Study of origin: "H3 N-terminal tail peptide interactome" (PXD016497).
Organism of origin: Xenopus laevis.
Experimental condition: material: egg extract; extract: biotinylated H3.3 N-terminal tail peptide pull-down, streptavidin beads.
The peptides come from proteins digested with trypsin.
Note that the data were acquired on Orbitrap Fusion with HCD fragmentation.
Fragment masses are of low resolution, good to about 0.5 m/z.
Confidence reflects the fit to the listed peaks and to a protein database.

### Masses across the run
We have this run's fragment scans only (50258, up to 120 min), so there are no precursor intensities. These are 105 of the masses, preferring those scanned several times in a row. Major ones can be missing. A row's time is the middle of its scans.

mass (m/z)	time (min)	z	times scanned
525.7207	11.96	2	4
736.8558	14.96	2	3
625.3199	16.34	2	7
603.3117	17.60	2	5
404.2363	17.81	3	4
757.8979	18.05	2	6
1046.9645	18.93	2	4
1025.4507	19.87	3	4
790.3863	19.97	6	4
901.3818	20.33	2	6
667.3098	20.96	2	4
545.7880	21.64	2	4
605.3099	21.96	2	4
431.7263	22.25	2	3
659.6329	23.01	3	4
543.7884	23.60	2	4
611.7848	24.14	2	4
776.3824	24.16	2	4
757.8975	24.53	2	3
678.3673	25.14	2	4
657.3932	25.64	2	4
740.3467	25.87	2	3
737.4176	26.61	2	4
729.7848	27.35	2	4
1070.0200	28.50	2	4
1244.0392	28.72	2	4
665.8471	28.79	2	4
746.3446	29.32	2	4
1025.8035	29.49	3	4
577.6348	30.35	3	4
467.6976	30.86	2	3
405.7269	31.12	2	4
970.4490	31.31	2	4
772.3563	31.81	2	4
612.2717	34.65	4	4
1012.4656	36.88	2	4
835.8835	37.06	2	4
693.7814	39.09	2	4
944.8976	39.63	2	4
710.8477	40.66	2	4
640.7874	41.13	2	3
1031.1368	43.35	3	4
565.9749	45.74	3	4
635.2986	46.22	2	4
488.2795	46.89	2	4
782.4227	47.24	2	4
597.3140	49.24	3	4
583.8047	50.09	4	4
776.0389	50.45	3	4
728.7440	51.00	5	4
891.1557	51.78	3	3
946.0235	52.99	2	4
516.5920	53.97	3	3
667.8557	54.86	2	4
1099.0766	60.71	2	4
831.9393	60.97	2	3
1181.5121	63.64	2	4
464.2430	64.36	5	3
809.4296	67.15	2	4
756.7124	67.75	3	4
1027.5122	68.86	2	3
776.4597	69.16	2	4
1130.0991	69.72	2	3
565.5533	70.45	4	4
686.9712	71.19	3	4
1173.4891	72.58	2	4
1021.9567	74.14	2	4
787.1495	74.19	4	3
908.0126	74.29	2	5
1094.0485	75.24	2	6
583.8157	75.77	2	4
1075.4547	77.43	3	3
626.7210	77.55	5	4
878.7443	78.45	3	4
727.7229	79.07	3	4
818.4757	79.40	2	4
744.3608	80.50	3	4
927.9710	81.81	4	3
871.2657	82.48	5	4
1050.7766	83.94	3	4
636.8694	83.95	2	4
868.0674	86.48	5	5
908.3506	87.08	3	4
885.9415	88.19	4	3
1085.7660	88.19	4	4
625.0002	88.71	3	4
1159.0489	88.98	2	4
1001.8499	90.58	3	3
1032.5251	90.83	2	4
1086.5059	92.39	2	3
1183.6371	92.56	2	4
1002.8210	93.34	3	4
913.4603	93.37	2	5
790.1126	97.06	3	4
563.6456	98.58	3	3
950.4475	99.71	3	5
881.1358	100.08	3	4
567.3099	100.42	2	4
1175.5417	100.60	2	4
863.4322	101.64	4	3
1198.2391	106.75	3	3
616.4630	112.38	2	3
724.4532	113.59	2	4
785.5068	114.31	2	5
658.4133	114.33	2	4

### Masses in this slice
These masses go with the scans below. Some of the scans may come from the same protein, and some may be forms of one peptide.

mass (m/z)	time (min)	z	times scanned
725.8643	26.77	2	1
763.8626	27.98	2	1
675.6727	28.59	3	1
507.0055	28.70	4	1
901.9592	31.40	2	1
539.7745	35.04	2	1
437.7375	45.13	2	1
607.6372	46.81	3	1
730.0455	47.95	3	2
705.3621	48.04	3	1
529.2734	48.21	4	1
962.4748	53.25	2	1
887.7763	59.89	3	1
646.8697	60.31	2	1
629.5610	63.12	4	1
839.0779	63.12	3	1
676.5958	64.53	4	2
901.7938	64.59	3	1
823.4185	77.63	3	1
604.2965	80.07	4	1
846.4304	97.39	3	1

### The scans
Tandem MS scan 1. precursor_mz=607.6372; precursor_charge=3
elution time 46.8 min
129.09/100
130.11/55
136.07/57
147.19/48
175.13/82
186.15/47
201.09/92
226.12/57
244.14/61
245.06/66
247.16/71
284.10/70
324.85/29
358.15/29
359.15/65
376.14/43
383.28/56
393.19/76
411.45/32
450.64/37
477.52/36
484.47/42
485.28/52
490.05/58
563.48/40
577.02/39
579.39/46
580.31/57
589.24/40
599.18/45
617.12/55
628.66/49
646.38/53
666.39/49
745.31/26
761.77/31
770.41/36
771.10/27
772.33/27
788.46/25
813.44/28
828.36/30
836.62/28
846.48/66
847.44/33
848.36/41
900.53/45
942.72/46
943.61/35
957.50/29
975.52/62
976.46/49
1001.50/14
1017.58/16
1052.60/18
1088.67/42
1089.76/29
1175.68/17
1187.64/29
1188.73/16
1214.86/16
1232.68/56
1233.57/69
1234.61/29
Peptide: MDENVGSLETVEELKK, probability 99%
Source protein: Myosin-9 (myh9.L, O93522)
Interpreted peaks: 129.09 y1-H2O, 147.19 y1, 247.16 b2, 358.15 b3-H2O, 376.14 b3, 490.05 b4, 589.24 b5, 617.12 y11++, 646.38 y5, 666.39 y12++, 745.31 y6, 828.36 b8-H2O or y7-H2O, 836.62 y15-H2O++, 846.48 y7, 847.44 y7 13C, 957.50 b9-H2O or y8-H2O, 975.52 y8 or b9, 1088.67 y9, 1089.76 y9 13C, 1175.68 y10, 1232.68 y11

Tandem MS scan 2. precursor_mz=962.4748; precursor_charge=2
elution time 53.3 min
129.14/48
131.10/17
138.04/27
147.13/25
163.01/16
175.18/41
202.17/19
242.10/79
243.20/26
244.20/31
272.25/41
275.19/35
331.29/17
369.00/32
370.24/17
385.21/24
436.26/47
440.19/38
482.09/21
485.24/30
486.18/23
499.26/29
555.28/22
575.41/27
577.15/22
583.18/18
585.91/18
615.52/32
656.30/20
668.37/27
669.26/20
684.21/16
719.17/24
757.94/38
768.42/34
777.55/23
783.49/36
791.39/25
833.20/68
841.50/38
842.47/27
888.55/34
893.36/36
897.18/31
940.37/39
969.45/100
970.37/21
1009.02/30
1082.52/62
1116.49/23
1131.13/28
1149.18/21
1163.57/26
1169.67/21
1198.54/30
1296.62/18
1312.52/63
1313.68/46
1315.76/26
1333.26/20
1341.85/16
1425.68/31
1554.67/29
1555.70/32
Peptide: LQQELDDISVDLDHQR, probability 99%
Source protein: Myosin-9 (myh9.L, O93522)
Interpreted peaks: 175.18 y1, 242.10 b2, 440.19 y3, 482.09 b4-NH3, 485.24 y8++, 499.26 b4, 555.28 y4, 668.37 y5, 783.49 y6, 969.45 y8, 970.37 y8 13C, 1082.52 y9, 1312.52 y11, 1313.68 y11 13C, 1425.68 y12, 1554.67 y13, 1555.70 y13 13C

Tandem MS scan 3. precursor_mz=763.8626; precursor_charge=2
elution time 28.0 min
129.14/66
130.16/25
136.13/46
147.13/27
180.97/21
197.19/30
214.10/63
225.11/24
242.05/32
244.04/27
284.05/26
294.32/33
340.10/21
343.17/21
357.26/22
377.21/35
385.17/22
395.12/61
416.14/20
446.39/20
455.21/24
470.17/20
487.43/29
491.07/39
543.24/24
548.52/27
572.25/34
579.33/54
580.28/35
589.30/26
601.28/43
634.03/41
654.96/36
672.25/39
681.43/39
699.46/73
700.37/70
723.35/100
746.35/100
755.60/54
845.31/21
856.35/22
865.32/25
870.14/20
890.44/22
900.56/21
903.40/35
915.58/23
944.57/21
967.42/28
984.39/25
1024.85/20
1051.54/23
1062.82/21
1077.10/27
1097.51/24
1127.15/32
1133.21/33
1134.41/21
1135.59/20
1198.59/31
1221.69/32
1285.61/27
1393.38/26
Peptide: QISTLQSQMTDM(ox)K, probability 80%; else QISTLQSQM(ox)TDMK, probability 15%
Too few site-determining ions to place the modification firmly.
Source protein: Myosin-9 (myh9.L, O93522)
Interpreted peaks for the first candidate: 129.14 y1-H2O, 147.13 y1, 214.10 a2, 225.11 b2-NH3, 242.05 b2, 294.32 y2, 385.17 y6++, 543.24 b5, 856.35 y7, 967.42 y8-NH3, 984.39 y8, 1097.51 y9, 1198.59 y10, 1285.61 y11

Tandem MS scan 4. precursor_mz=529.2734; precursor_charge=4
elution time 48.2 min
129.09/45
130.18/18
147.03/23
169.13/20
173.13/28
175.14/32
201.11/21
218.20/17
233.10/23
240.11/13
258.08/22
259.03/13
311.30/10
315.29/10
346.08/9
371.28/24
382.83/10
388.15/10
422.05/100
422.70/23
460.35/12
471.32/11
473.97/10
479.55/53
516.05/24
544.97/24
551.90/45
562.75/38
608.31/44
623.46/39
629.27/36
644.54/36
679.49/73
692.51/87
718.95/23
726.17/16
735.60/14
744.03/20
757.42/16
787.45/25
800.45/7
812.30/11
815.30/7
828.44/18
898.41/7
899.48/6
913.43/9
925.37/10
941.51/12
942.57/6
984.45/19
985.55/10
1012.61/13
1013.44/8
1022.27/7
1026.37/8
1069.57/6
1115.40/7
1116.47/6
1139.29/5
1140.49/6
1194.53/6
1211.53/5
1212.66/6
Peptide: KEEELQAALARAEEEAAQK, probability 95%
Source protein: Myosin-9 (myh9.L, O93522)
Interpreted peaks: 129.09 y1-H2O, 147.03 y1, 240.11 b2-H2O, 258.08 b2, 315.29 b5++, 346.08 y3, 516.05 b4 or y9++, 551.90 y10++, 608.31 y11++, 629.27 b5, 679.49 y13++, 757.42 b6, 828.44 b7, 984.45 b18++ or y18-H2O++, 1012.61 b9

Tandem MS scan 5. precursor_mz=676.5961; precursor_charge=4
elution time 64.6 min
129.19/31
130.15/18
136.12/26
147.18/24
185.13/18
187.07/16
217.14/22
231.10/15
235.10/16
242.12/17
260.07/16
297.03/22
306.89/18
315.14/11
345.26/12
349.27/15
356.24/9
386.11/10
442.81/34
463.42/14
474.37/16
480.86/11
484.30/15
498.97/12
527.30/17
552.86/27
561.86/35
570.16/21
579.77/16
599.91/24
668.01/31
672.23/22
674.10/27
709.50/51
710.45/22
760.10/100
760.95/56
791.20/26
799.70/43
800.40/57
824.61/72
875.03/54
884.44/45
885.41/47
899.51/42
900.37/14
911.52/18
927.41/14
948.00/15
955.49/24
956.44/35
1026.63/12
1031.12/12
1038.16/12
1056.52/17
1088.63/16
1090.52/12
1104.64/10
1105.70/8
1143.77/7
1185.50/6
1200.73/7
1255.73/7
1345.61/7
Peptide: LQRELEDATETAEIMNREVNTLK, probability 99%
Source protein: Myosin-9 (myh9.L, O93522)
Interpreted peaks: 129.19 y1-H2O, 147.18 y1, 242.12 b2, 260.07 y2, 442.81 b7++, 527.30 b4, 552.86 y9++, 668.01 b17+++, 672.23 precursor-H2O++++, 674.10 y11++, 709.50 y12++, 760.10 y13++, 800.40 b14++, 824.61 y14++, 875.03 y15++, 884.44 b7, 927.41 a8, 955.49 b8, 1056.52 b9, 1104.64 y9, 1105.70 y9 13C, 1185.50 b10, 1200.73 y10-NH3

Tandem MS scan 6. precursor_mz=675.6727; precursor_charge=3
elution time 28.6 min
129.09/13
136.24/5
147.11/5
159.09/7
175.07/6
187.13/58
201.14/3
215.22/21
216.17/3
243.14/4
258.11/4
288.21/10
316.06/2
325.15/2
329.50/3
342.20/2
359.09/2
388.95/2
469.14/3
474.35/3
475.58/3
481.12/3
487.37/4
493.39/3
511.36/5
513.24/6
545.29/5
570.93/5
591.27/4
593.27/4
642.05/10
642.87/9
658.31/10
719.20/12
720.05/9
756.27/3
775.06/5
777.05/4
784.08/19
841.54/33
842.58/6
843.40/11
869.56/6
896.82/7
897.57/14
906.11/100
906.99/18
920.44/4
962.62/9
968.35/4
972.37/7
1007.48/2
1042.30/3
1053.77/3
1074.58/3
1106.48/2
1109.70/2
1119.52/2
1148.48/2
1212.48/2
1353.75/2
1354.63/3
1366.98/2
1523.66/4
Peptide: TLEDEARTHEGQIQEIR, probability 99%
Source protein: Myosin-9 (myh9.L, O93522)
Interpreted peaks: 175.07 y1, 187.13 a2, 215.22 b2, 288.21 y2, 316.06 a3, 545.29 y4, 642.05 y16+++, 658.31 y5, 719.20 y12++, 784.08 y13++, 841.54 y14++, 843.40 y7, 869.56 b15++, 906.11 y15++, 962.62 y16++, 972.37 y8

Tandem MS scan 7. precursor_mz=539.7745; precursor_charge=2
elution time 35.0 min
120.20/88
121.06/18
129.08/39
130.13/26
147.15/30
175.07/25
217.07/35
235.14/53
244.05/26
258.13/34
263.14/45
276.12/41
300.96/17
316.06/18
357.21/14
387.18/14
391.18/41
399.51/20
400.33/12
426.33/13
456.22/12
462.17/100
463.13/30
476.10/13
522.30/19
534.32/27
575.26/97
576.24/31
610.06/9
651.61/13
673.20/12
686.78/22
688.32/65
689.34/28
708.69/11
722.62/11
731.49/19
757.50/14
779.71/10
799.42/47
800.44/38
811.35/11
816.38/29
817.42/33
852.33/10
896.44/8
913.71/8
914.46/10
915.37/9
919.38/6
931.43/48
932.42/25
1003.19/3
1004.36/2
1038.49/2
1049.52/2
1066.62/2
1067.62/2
Peptide: FDQLLGEEK, probability 99%
Source protein: Myosin-9 (myh9.L, O93522)
Interpreted peaks: 129.08 y1-H2O, 147.15 y1, 235.14 a2, 258.13 y2-H2O, 263.14 b2, 276.12 y2, 387.18 y3-H2O, 391.18 b3, 462.17 y4, 463.13 y4 13C, 575.26 y5, 576.24 y5 13C, 688.32 y6, 689.34 y6 13C, 799.42 y7-NH3, 816.38 y7, 914.46 y8-NH3 or b8-H2O, 931.43 y8, 932.42 b8

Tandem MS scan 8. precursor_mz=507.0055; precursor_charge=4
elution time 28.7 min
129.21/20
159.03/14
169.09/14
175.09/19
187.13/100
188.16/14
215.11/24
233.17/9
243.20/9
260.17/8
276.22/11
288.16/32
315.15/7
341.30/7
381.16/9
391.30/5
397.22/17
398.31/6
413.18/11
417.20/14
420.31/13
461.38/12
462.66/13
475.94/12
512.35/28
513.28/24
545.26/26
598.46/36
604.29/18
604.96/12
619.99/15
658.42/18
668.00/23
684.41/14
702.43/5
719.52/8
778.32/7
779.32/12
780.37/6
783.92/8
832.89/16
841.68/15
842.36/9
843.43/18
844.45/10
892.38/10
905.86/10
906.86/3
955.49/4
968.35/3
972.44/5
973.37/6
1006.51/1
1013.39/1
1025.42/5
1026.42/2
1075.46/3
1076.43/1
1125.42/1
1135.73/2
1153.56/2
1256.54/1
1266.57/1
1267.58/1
Same neutral mass as scan 6, at another charge and at about the same time. Shared peaks include scan 6's y4, y5, y7, y8, y12++, y13++, y14++ and y15++.
Peptide: TLEDEARTHEGQIQEIR, probability 99%
Source protein: Myosin-9 (myh9.L, O93522)
Interpreted peaks: 175.09 y1, 187.13 a2, 215.11 b2, 288.16 y2, 417.20 y3, 545.26 y4, 598.46 y15-H2O+++, 604.29 y15+++, 658.42 y5, 719.52 y12++, 783.92 y13++, 832.89 y14-NH3++ or y14-H2O++, 841.68 y14++, 843.43 y7, 844.45 y7 13C, 905.86 y15++, 955.49 y8-NH3, 972.44 y8

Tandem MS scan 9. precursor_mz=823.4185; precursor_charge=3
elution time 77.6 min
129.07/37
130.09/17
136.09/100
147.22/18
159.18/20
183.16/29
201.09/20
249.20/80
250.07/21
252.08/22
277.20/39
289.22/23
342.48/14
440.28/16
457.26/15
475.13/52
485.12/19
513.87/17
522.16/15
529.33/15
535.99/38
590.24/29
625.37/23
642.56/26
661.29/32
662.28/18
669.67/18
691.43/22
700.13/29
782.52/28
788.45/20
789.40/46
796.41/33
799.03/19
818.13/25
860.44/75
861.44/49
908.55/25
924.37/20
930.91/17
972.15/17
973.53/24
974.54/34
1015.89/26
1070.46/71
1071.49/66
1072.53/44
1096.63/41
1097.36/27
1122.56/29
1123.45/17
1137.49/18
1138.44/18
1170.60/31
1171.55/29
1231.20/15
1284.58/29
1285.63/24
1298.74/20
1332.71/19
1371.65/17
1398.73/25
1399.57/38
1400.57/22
Peptide: YLYVDRNFVNNPLAQADWAAK, probability 99%
Source protein: Myosin-9 (myh9.L, O93522)
Interpreted peaks: 129.07 y1-H2O, 136.09 Imm-Y, 147.22 y1, 159.18 Imm-W, 201.09 y2-NH3, 249.20 a2, 277.20 b2, 289.22 y3, 440.28 b3, 457.26 y4-H2O, 475.13 y4, 535.99 y10++, 590.24 y5, 661.29 y6, 662.28 y6 13C, 700.13 b11++, 789.40 y7, 860.44 y8, 861.44 y8 13C, 924.37 b7, 930.91 b16-H2O++, 973.53 y9, 1070.46 y10, 1096.63 y19++, 1170.60 b9, 1284.58 b10, 1285.63 b10 13C, 1298.74 y12, 1398.73 b11

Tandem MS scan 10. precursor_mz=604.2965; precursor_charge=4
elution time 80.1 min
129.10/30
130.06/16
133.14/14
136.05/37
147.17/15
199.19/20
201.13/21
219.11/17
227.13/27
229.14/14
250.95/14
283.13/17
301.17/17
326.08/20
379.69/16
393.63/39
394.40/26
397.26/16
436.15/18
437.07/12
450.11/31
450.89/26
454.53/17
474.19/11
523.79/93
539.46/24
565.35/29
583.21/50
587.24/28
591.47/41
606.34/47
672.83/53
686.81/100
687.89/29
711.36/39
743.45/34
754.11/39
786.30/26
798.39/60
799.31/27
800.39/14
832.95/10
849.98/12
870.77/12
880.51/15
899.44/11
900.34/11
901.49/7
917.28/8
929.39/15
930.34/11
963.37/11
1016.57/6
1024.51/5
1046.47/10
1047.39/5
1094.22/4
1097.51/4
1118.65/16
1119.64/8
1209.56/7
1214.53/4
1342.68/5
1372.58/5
Peptide: DERTFHIFYYLMSGAGEHLK, probability 99%
Source protein: Myosin-9 (myh9.L, O93522)
Interpreted peaks: 129.10 y1-H2O, 136.05 Imm-Y, 147.17 y1, 199.19 y3++, 201.13 b3++, 227.13 b2-H2O, 393.63 b6++, 397.26 y3, 450.11 b7++, 474.19 a4, 523.79 b8++, 565.35 y5-H2O, 583.21 y5, 686.81 b10++, 711.36 y7, 743.45 b11++, 786.30 b6, 798.39 y8, 799.31 y8 13C, 899.44 b7, 929.39 y9, 930.34 y9 13C, 1024.51 y10-H2O, 1046.47 b8, 1047.39 b8 13C, 1209.56 b9, 1372.58 b10

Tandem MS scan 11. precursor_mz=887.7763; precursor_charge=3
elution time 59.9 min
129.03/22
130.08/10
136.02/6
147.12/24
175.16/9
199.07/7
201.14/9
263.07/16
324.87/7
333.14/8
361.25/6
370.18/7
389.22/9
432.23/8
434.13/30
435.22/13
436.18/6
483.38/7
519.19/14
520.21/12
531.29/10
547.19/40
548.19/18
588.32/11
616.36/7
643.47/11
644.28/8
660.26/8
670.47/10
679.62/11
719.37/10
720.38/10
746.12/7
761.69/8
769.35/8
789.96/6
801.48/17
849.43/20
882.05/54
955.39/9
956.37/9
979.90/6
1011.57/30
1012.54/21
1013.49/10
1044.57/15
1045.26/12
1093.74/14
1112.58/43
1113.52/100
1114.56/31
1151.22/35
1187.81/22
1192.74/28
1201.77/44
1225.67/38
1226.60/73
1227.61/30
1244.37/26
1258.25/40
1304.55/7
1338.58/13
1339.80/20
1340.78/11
Peptide: LQRELEDATETAEAMNREVNTLK, probability 99%
Source protein: a variant or close relative of Myosin-9 (myh9.L, O93522)
Interpreted peaks: 129.03 y1-H2O, 147.12 y1, 361.25 y3, 370.18 a3, 588.32 y10++, 670.47 b12-H2O++, 679.62 b12++ or y12-H2O++, 769.35 b6, 801.48 b21+++ or y21-H2O+++, 882.05 precursor-H2O+++, 955.39 b8, 979.90 b17++, 1011.57 y18++, 1044.57 b18++, 1151.22 b20++, 1192.74 b21-H2O++, 1201.77 b21++, 1258.25 b22++, 1304.55 y11

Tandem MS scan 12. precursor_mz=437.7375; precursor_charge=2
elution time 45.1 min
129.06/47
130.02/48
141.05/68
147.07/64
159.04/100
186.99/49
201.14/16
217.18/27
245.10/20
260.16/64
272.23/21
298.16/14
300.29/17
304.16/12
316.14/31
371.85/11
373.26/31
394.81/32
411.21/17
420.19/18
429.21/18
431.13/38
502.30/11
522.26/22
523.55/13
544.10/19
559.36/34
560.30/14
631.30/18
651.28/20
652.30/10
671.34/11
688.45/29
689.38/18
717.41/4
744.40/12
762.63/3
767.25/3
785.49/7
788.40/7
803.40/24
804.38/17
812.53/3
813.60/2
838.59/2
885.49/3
Peptide: ADEWLLK, probability 99%
Source protein: Myosin-9 (myh9.L, O93522)
Interpreted peaks: 129.06 y1-H2O, 130.02 y1-NH3, 147.07 y1, 186.99 b2, 260.16 y2, 298.16 b3-H2O, 316.14 b3, 373.26 y3, 502.30 b4, 559.36 y4, 560.30 y4 13C, 671.34 y5-NH3, 688.45 y5, 785.49 y6-H2O, 803.40 y6

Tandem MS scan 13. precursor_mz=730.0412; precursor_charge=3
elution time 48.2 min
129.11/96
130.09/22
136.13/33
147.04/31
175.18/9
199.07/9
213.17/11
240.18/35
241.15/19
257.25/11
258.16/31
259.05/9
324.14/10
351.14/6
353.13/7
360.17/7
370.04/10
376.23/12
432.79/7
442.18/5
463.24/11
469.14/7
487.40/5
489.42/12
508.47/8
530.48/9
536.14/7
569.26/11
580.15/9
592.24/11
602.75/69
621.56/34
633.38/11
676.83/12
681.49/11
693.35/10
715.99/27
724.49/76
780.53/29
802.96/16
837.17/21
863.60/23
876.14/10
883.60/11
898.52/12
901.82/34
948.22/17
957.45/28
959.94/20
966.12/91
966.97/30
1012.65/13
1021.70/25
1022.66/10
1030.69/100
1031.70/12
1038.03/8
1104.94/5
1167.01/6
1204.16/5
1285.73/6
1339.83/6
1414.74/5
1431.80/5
Peptide: KEEELQAALARVEEESTQK, probability 99%
Source protein: a variant or close relative of Myosin-9 (myh9.L, O93522)
Interpreted peaks: 129.11 y1-H2O, 147.04 y1, 240.18 b2-H2O, 257.25 y2-H2O, 258.16 b2, 376.23 y3, 463.24 y4, 592.24 y5, 724.49 precursor-H2O+++, 780.53 y14++, 837.17 y15++, 863.60 b15++, 901.82 y16++, 966.12 y17++, 1012.65 b9 or b18-H2O++, 1021.70 b18++ or y18-H2O++, 1030.69 y18++, 1414.74 y13-NH3, 1431.80 y13

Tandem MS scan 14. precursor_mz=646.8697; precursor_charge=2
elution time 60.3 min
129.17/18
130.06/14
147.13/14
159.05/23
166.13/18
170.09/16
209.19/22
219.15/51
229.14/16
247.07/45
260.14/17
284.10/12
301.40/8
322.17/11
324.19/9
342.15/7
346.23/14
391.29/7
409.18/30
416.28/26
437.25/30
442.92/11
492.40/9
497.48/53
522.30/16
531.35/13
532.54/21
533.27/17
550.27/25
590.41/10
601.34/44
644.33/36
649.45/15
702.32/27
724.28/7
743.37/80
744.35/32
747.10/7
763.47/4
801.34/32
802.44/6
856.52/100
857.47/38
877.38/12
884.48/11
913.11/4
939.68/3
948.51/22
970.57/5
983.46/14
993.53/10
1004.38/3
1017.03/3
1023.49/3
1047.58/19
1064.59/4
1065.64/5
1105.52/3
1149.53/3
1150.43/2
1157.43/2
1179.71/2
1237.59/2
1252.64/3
Peptide: LDAHLVLDQLR, probability 99%
Source protein: Myosin-9 (myh9.L, O93522)
Interpreted peaks: 229.14 b2, 409.18 a4, 416.28 y3, 437.25 b4, 497.48 y8++, 522.30 a5, 531.35 y4, 533.27 y9++ or b5-NH3, 550.27 b5, 590.41 y10++, 644.33 y5, 649.45 b6, 743.37 y6, 744.35 y6 13C, 856.52 y7, 857.47 y7 13C, 877.38 b8, 993.53 y8, 1047.58 y9-NH3, 1064.59 y9, 1179.71 y10

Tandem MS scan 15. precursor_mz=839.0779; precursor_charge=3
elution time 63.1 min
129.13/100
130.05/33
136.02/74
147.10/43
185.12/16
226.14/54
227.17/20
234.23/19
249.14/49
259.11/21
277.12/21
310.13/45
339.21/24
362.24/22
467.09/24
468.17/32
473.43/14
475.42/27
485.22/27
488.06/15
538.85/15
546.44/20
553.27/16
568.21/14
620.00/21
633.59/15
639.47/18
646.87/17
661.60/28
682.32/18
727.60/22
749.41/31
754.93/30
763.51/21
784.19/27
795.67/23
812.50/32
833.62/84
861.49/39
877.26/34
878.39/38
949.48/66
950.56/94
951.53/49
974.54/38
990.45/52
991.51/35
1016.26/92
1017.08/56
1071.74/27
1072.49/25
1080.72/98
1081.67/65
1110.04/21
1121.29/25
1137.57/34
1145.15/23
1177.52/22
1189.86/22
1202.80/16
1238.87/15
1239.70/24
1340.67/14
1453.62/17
Peptide: LYEDRIAEFTTNLAEEEEKSK, probability 99%
Source protein: a variant or close relative of Myosin-9 (myh9.L, O93522)
Interpreted peaks: 129.13 y1-H2O, 136.02 Imm-Y, 147.10 y1, 234.23 y2, 249.14 a2, 259.11 b2-H2O, 277.12 b2, 339.21 b5++, 362.24 y3, 475.42 y8++, 620.00 b10++, 639.47 y11++, 727.60 b12++, 749.41 y6, 763.51 y13++, 784.19 b13++, 861.49 b7, 878.39 y7, 949.48 y8, 990.45 b8, 991.51 b8 13C, 1137.57 b9, 1453.62 b12

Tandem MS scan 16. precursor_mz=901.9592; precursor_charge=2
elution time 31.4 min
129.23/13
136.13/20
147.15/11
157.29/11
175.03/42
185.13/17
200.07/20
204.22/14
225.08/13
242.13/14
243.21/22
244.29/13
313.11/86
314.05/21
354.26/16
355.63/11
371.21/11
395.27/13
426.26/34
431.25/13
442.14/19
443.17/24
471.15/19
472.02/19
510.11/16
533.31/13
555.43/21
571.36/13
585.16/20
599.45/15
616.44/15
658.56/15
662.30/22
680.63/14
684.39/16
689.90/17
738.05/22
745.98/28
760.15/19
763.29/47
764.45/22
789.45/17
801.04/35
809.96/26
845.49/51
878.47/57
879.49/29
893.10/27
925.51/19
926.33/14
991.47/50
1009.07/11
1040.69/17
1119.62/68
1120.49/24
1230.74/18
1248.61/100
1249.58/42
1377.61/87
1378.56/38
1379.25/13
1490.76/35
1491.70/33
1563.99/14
Peptide: IAQLEEQLDTETKER, probability 99%
Source protein: Myosin-9 (myh9.L, O93522)
Interpreted peaks: 175.03 y1, 185.13 b2, 313.11 b3, 426.26 b4, 533.31 y4, 555.43 b5, 662.30 y5, 684.39 b6, 745.98 y12++, 763.29 y6, 764.45 y6 13C, 801.04 y13-H2O++, 809.96 y13++, 845.49 y14++, 878.47 y7, 879.49 y7 13C, 893.10 precursor-H2O++, 925.51 b8, 926.33 b8 13C, 991.47 y8, 1119.62 y9, 1120.49 y9 13C, 1248.61 y10, 1249.58 y10 13C, 1377.61 y11, 1378.56 y11 13C, 1490.76 y12, 1491.70 y12 13C

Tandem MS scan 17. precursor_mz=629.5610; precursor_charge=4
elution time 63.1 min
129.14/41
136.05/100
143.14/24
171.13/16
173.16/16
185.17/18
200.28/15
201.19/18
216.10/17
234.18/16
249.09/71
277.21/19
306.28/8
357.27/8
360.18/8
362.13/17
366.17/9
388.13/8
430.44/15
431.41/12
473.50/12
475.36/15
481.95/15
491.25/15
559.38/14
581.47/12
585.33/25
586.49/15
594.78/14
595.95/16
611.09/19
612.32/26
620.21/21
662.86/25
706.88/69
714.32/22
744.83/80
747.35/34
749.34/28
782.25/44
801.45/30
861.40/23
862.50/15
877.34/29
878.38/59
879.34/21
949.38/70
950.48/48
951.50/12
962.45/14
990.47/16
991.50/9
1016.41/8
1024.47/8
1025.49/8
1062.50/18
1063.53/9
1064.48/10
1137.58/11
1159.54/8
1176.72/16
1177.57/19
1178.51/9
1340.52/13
Same neutral mass as scan 15, at another charge and at about the same time. The peaks in common include that scan's b8, b9, y2, y3, y6, y7, y8 and y8++.
Peptide: LYEDRIAEFTTNLAEEEEKSK, probability 99%
Source protein: a variant or close relative of Myosin-9 (myh9.L, O93522)
Interpreted peaks: 129.14 y1-H2O, 136.05 Imm-Y, 216.10 y2-H2O, 234.18 y2, 249.09 a2, 277.21 b2, 362.13 y3, 388.13 b3-H2O, 475.36 y8++, 491.25 y4, 620.21 y5, 747.35 y19+++, 749.34 y6, 801.45 y20+++, 861.40 b7, 862.50 b7 13C, 878.38 y7, 879.34 y7 13C, 949.38 y8, 950.48 y8 13C, 962.45 a8, 990.47 b8, 991.50 b8 13C, 1062.50 y9, 1063.53 y9 13C, 1137.58 b9, 1159.54 y10-NH3

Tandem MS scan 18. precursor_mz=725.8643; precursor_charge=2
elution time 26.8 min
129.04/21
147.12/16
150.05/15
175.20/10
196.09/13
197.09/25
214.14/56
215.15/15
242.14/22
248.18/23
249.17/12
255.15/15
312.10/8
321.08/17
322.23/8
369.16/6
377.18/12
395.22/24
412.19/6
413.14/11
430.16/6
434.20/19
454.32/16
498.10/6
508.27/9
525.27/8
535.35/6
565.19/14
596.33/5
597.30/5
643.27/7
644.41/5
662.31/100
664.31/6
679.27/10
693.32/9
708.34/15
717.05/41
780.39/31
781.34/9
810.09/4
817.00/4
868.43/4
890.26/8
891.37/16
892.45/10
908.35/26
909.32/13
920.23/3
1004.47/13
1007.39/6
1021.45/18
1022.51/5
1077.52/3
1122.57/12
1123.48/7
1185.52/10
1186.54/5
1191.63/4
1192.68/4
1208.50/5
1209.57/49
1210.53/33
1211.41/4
Peptide: QISTLQSQMADTK, probability 99%
Source protein: a variant or close relative of Myosin-9 (myh9.L, O93522)
Interpreted peaks: 129.04 y1-H2O, 147.12 y1, 214.14 a2, 242.14 b2, 248.18 y2, 312.10 b3-NH3, 412.19 b4-H2O, 413.14 b4-NH3, 430.16 b4, 434.20 y4, 525.27 b5-H2O, 565.19 y5, 596.33 y11-H2O++, 643.27 a6, 662.31 y12++, 693.32 y6, 717.05 precursor-H2O++, 780.39 y7, 781.34 y7 13C, 868.43 b8-H2O, 891.37 y8-NH3, 892.45 y8-NH3 13C, 908.35 y8, 909.32 y8 13C, 1004.47 y9-NH3, 1021.45 y9, 1022.51 y9 13C, 1122.57 y10, 1123.48 y10 13C, 1185.52 b11-H2O, 1191.63 y11-H2O, 1192.68 y11-H2O 13C, 1209.57 y11, 1210.53 y11 13C

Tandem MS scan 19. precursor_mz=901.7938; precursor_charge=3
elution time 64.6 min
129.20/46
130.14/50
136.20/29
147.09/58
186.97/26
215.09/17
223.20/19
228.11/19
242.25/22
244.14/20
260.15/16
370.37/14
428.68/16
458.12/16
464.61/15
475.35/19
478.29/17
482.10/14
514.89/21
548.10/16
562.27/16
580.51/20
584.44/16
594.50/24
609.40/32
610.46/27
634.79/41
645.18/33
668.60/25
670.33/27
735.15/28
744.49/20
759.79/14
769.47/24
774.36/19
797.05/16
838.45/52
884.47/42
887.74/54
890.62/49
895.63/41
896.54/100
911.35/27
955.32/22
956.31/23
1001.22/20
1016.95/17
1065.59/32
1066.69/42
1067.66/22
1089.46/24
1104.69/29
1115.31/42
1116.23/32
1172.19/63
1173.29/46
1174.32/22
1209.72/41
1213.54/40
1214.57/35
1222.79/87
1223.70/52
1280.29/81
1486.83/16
The same neutral mass as scan 5, in a different charge state and at about the same time. The peaks in common include scan 5's b7, b8, y1, y2, y9 and y13++.
Peptide: LQRELEDATETAEIMNREVNTLK, probability 99%
Source protein: Myosin-9 (myh9.L, O93522)
Interpreted peaks: 129.20 y1-H2O, 147.09 y1, 242.25 b2 or y2-H2O, 260.15 y2, 370.37 a3, 475.35 y4, 478.29 b8++, 609.40 y10++, 634.79 b11-H2O++, 670.33 b12-H2O++, 735.15 b13-H2O++, 759.79 y13++, 769.47 b6, 884.47 b7, 955.32 b8, 1001.22 b17++, 1065.59 b18++, 1089.46 y19++, 1104.69 y9, 1115.31 b19++, 1172.19 b20++, 1222.79 b21++, 1486.83 b13

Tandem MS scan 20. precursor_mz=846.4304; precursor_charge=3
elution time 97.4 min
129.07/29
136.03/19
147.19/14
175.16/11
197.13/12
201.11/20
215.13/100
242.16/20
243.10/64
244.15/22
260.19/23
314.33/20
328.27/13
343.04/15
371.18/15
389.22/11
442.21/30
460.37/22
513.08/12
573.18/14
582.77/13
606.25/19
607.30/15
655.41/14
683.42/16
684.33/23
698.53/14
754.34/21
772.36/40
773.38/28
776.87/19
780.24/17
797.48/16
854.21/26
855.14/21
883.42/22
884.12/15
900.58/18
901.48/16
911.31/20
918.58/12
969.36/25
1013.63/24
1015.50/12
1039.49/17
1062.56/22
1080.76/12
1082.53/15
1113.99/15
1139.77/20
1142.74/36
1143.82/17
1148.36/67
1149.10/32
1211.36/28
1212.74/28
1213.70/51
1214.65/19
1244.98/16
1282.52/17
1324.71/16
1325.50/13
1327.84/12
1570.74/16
Peptide: LEGDSTDLHDQIAELQAQIAELK, probability 99%
Source protein: Myosin-9 (myh9.L, O93522)
Interpreted peaks: 129.07 y1-H2O, 147.19 y1, 215.13 a2, 242.16 y2-H2O, 243.10 b2, 260.19 y2, 371.18 y3-H2O, 389.22 y3, 460.37 y4, 573.18 y5, 606.25 b11++, 683.42 y6-H2O, 684.33 y6-NH3, 698.53 b13++, 772.36 y7, 854.21 y15++, 883.42 b16++ or y8-NH3, 900.58 y8, 1013.63 y9, 1039.49 b19++, 1139.77 b21++, 1142.74 y10, 1143.82 y10 13C, 1148.36 y21++, 1211.36 b11, 1212.74 y22++, 1213.70 y11, 1214.65 y11 13C, 1324.71 b12

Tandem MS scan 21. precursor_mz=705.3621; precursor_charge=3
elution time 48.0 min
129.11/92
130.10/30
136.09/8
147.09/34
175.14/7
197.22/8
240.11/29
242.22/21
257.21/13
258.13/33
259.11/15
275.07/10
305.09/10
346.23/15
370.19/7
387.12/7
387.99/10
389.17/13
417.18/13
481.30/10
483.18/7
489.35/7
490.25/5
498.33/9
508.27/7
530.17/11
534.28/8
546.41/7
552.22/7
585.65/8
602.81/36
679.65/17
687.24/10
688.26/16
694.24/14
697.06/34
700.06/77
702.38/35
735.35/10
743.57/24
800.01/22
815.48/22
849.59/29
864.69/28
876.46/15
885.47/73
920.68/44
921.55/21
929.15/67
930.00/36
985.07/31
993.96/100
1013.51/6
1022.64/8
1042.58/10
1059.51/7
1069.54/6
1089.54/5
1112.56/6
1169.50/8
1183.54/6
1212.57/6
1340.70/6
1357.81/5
The same neutral mass as scan 4, in a different charge state and at about the same time. Shared peaks include scan 4's b2, y1, y3, y10++ and y13++.
Peptide: KEEELQAALARAEEEAAQK, probability 99%
Source protein: Myosin-9 (myh9.L, O93522)
Interpreted peaks: 129.11 y1-H2O, 147.09 y1, 240.11 b2-H2O, 257.21 y2-H2O, 258.13 b2, 275.07 y2, 346.23 y3, 370.19 b3-NH3, 387.12 b3, 417.18 y4, 546.41 y5, 552.22 y10++, 679.65 y13++, 743.57 y14++, 800.01 y15++, 849.59 b15++, 864.69 y16++, 920.68 b17++, 929.15 y17++, 993.96 y18++, 1013.51 y9-H2O, 1340.70 y13-NH3, 1357.81 y13

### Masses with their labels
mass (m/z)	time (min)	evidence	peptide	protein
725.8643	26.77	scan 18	QISTLQSQMADTK	a variant or close relative of myh9.L
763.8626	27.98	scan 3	QISTLQSQMTDM(ox)K (site uncertain)	myh9.L
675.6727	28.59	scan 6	TLEDEARTHEGQIQEIR	myh9.L
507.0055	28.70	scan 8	TLEDEARTHEGQIQEIR	myh9.L
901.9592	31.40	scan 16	IAQLEEQLDTETKER	myh9.L
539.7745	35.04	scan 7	FDQLLGEEK	myh9.L
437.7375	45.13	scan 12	ADEWLLK	myh9.L
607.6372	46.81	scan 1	MDENVGSLETVEELKK	myh9.L
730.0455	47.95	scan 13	KEEELQAALARVEEESTQK	a variant or close relative of myh9.L
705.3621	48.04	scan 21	KEEELQAALARAEEEAAQK	myh9.L
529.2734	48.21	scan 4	KEEELQAALARAEEEAAQK	myh9.L
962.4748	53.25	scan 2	LQQELDDISVDLDHQR	myh9.L
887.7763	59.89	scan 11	LQRELEDATETAEAMNREVNTLK	a variant or close relative of myh9.L
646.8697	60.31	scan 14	LDAHLVLDQLR	myh9.L
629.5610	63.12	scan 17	LYEDRIAEFTTNLAEEEEKSK	a variant or close relative of myh9.L
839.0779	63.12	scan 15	LYEDRIAEFTTNLAEEEEKSK	a variant or close relative of myh9.L
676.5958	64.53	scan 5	LQRELEDATETAEIMNREVNTLK	myh9.L
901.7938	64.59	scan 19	LQRELEDATETAEIMNREVNTLK	myh9.L
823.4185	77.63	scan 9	YLYVDRNFVNNPLAQADWAAK	myh9.L
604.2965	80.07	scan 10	DERTFHIFYYLMSGAGEHLK	myh9.L
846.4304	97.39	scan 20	LEGDSTDLHDQIAELQAQIAELK	myh9.L

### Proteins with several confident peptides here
- Scans 1, 2, 3, 4, 5, 6, 7, 8, 9, 10, 11, 12, 13, 14, 15, 16, 17, 18, 19, 20 and 21: 17 peptides of Myosin-9 (myh9.L, O93522) or of its close relatives.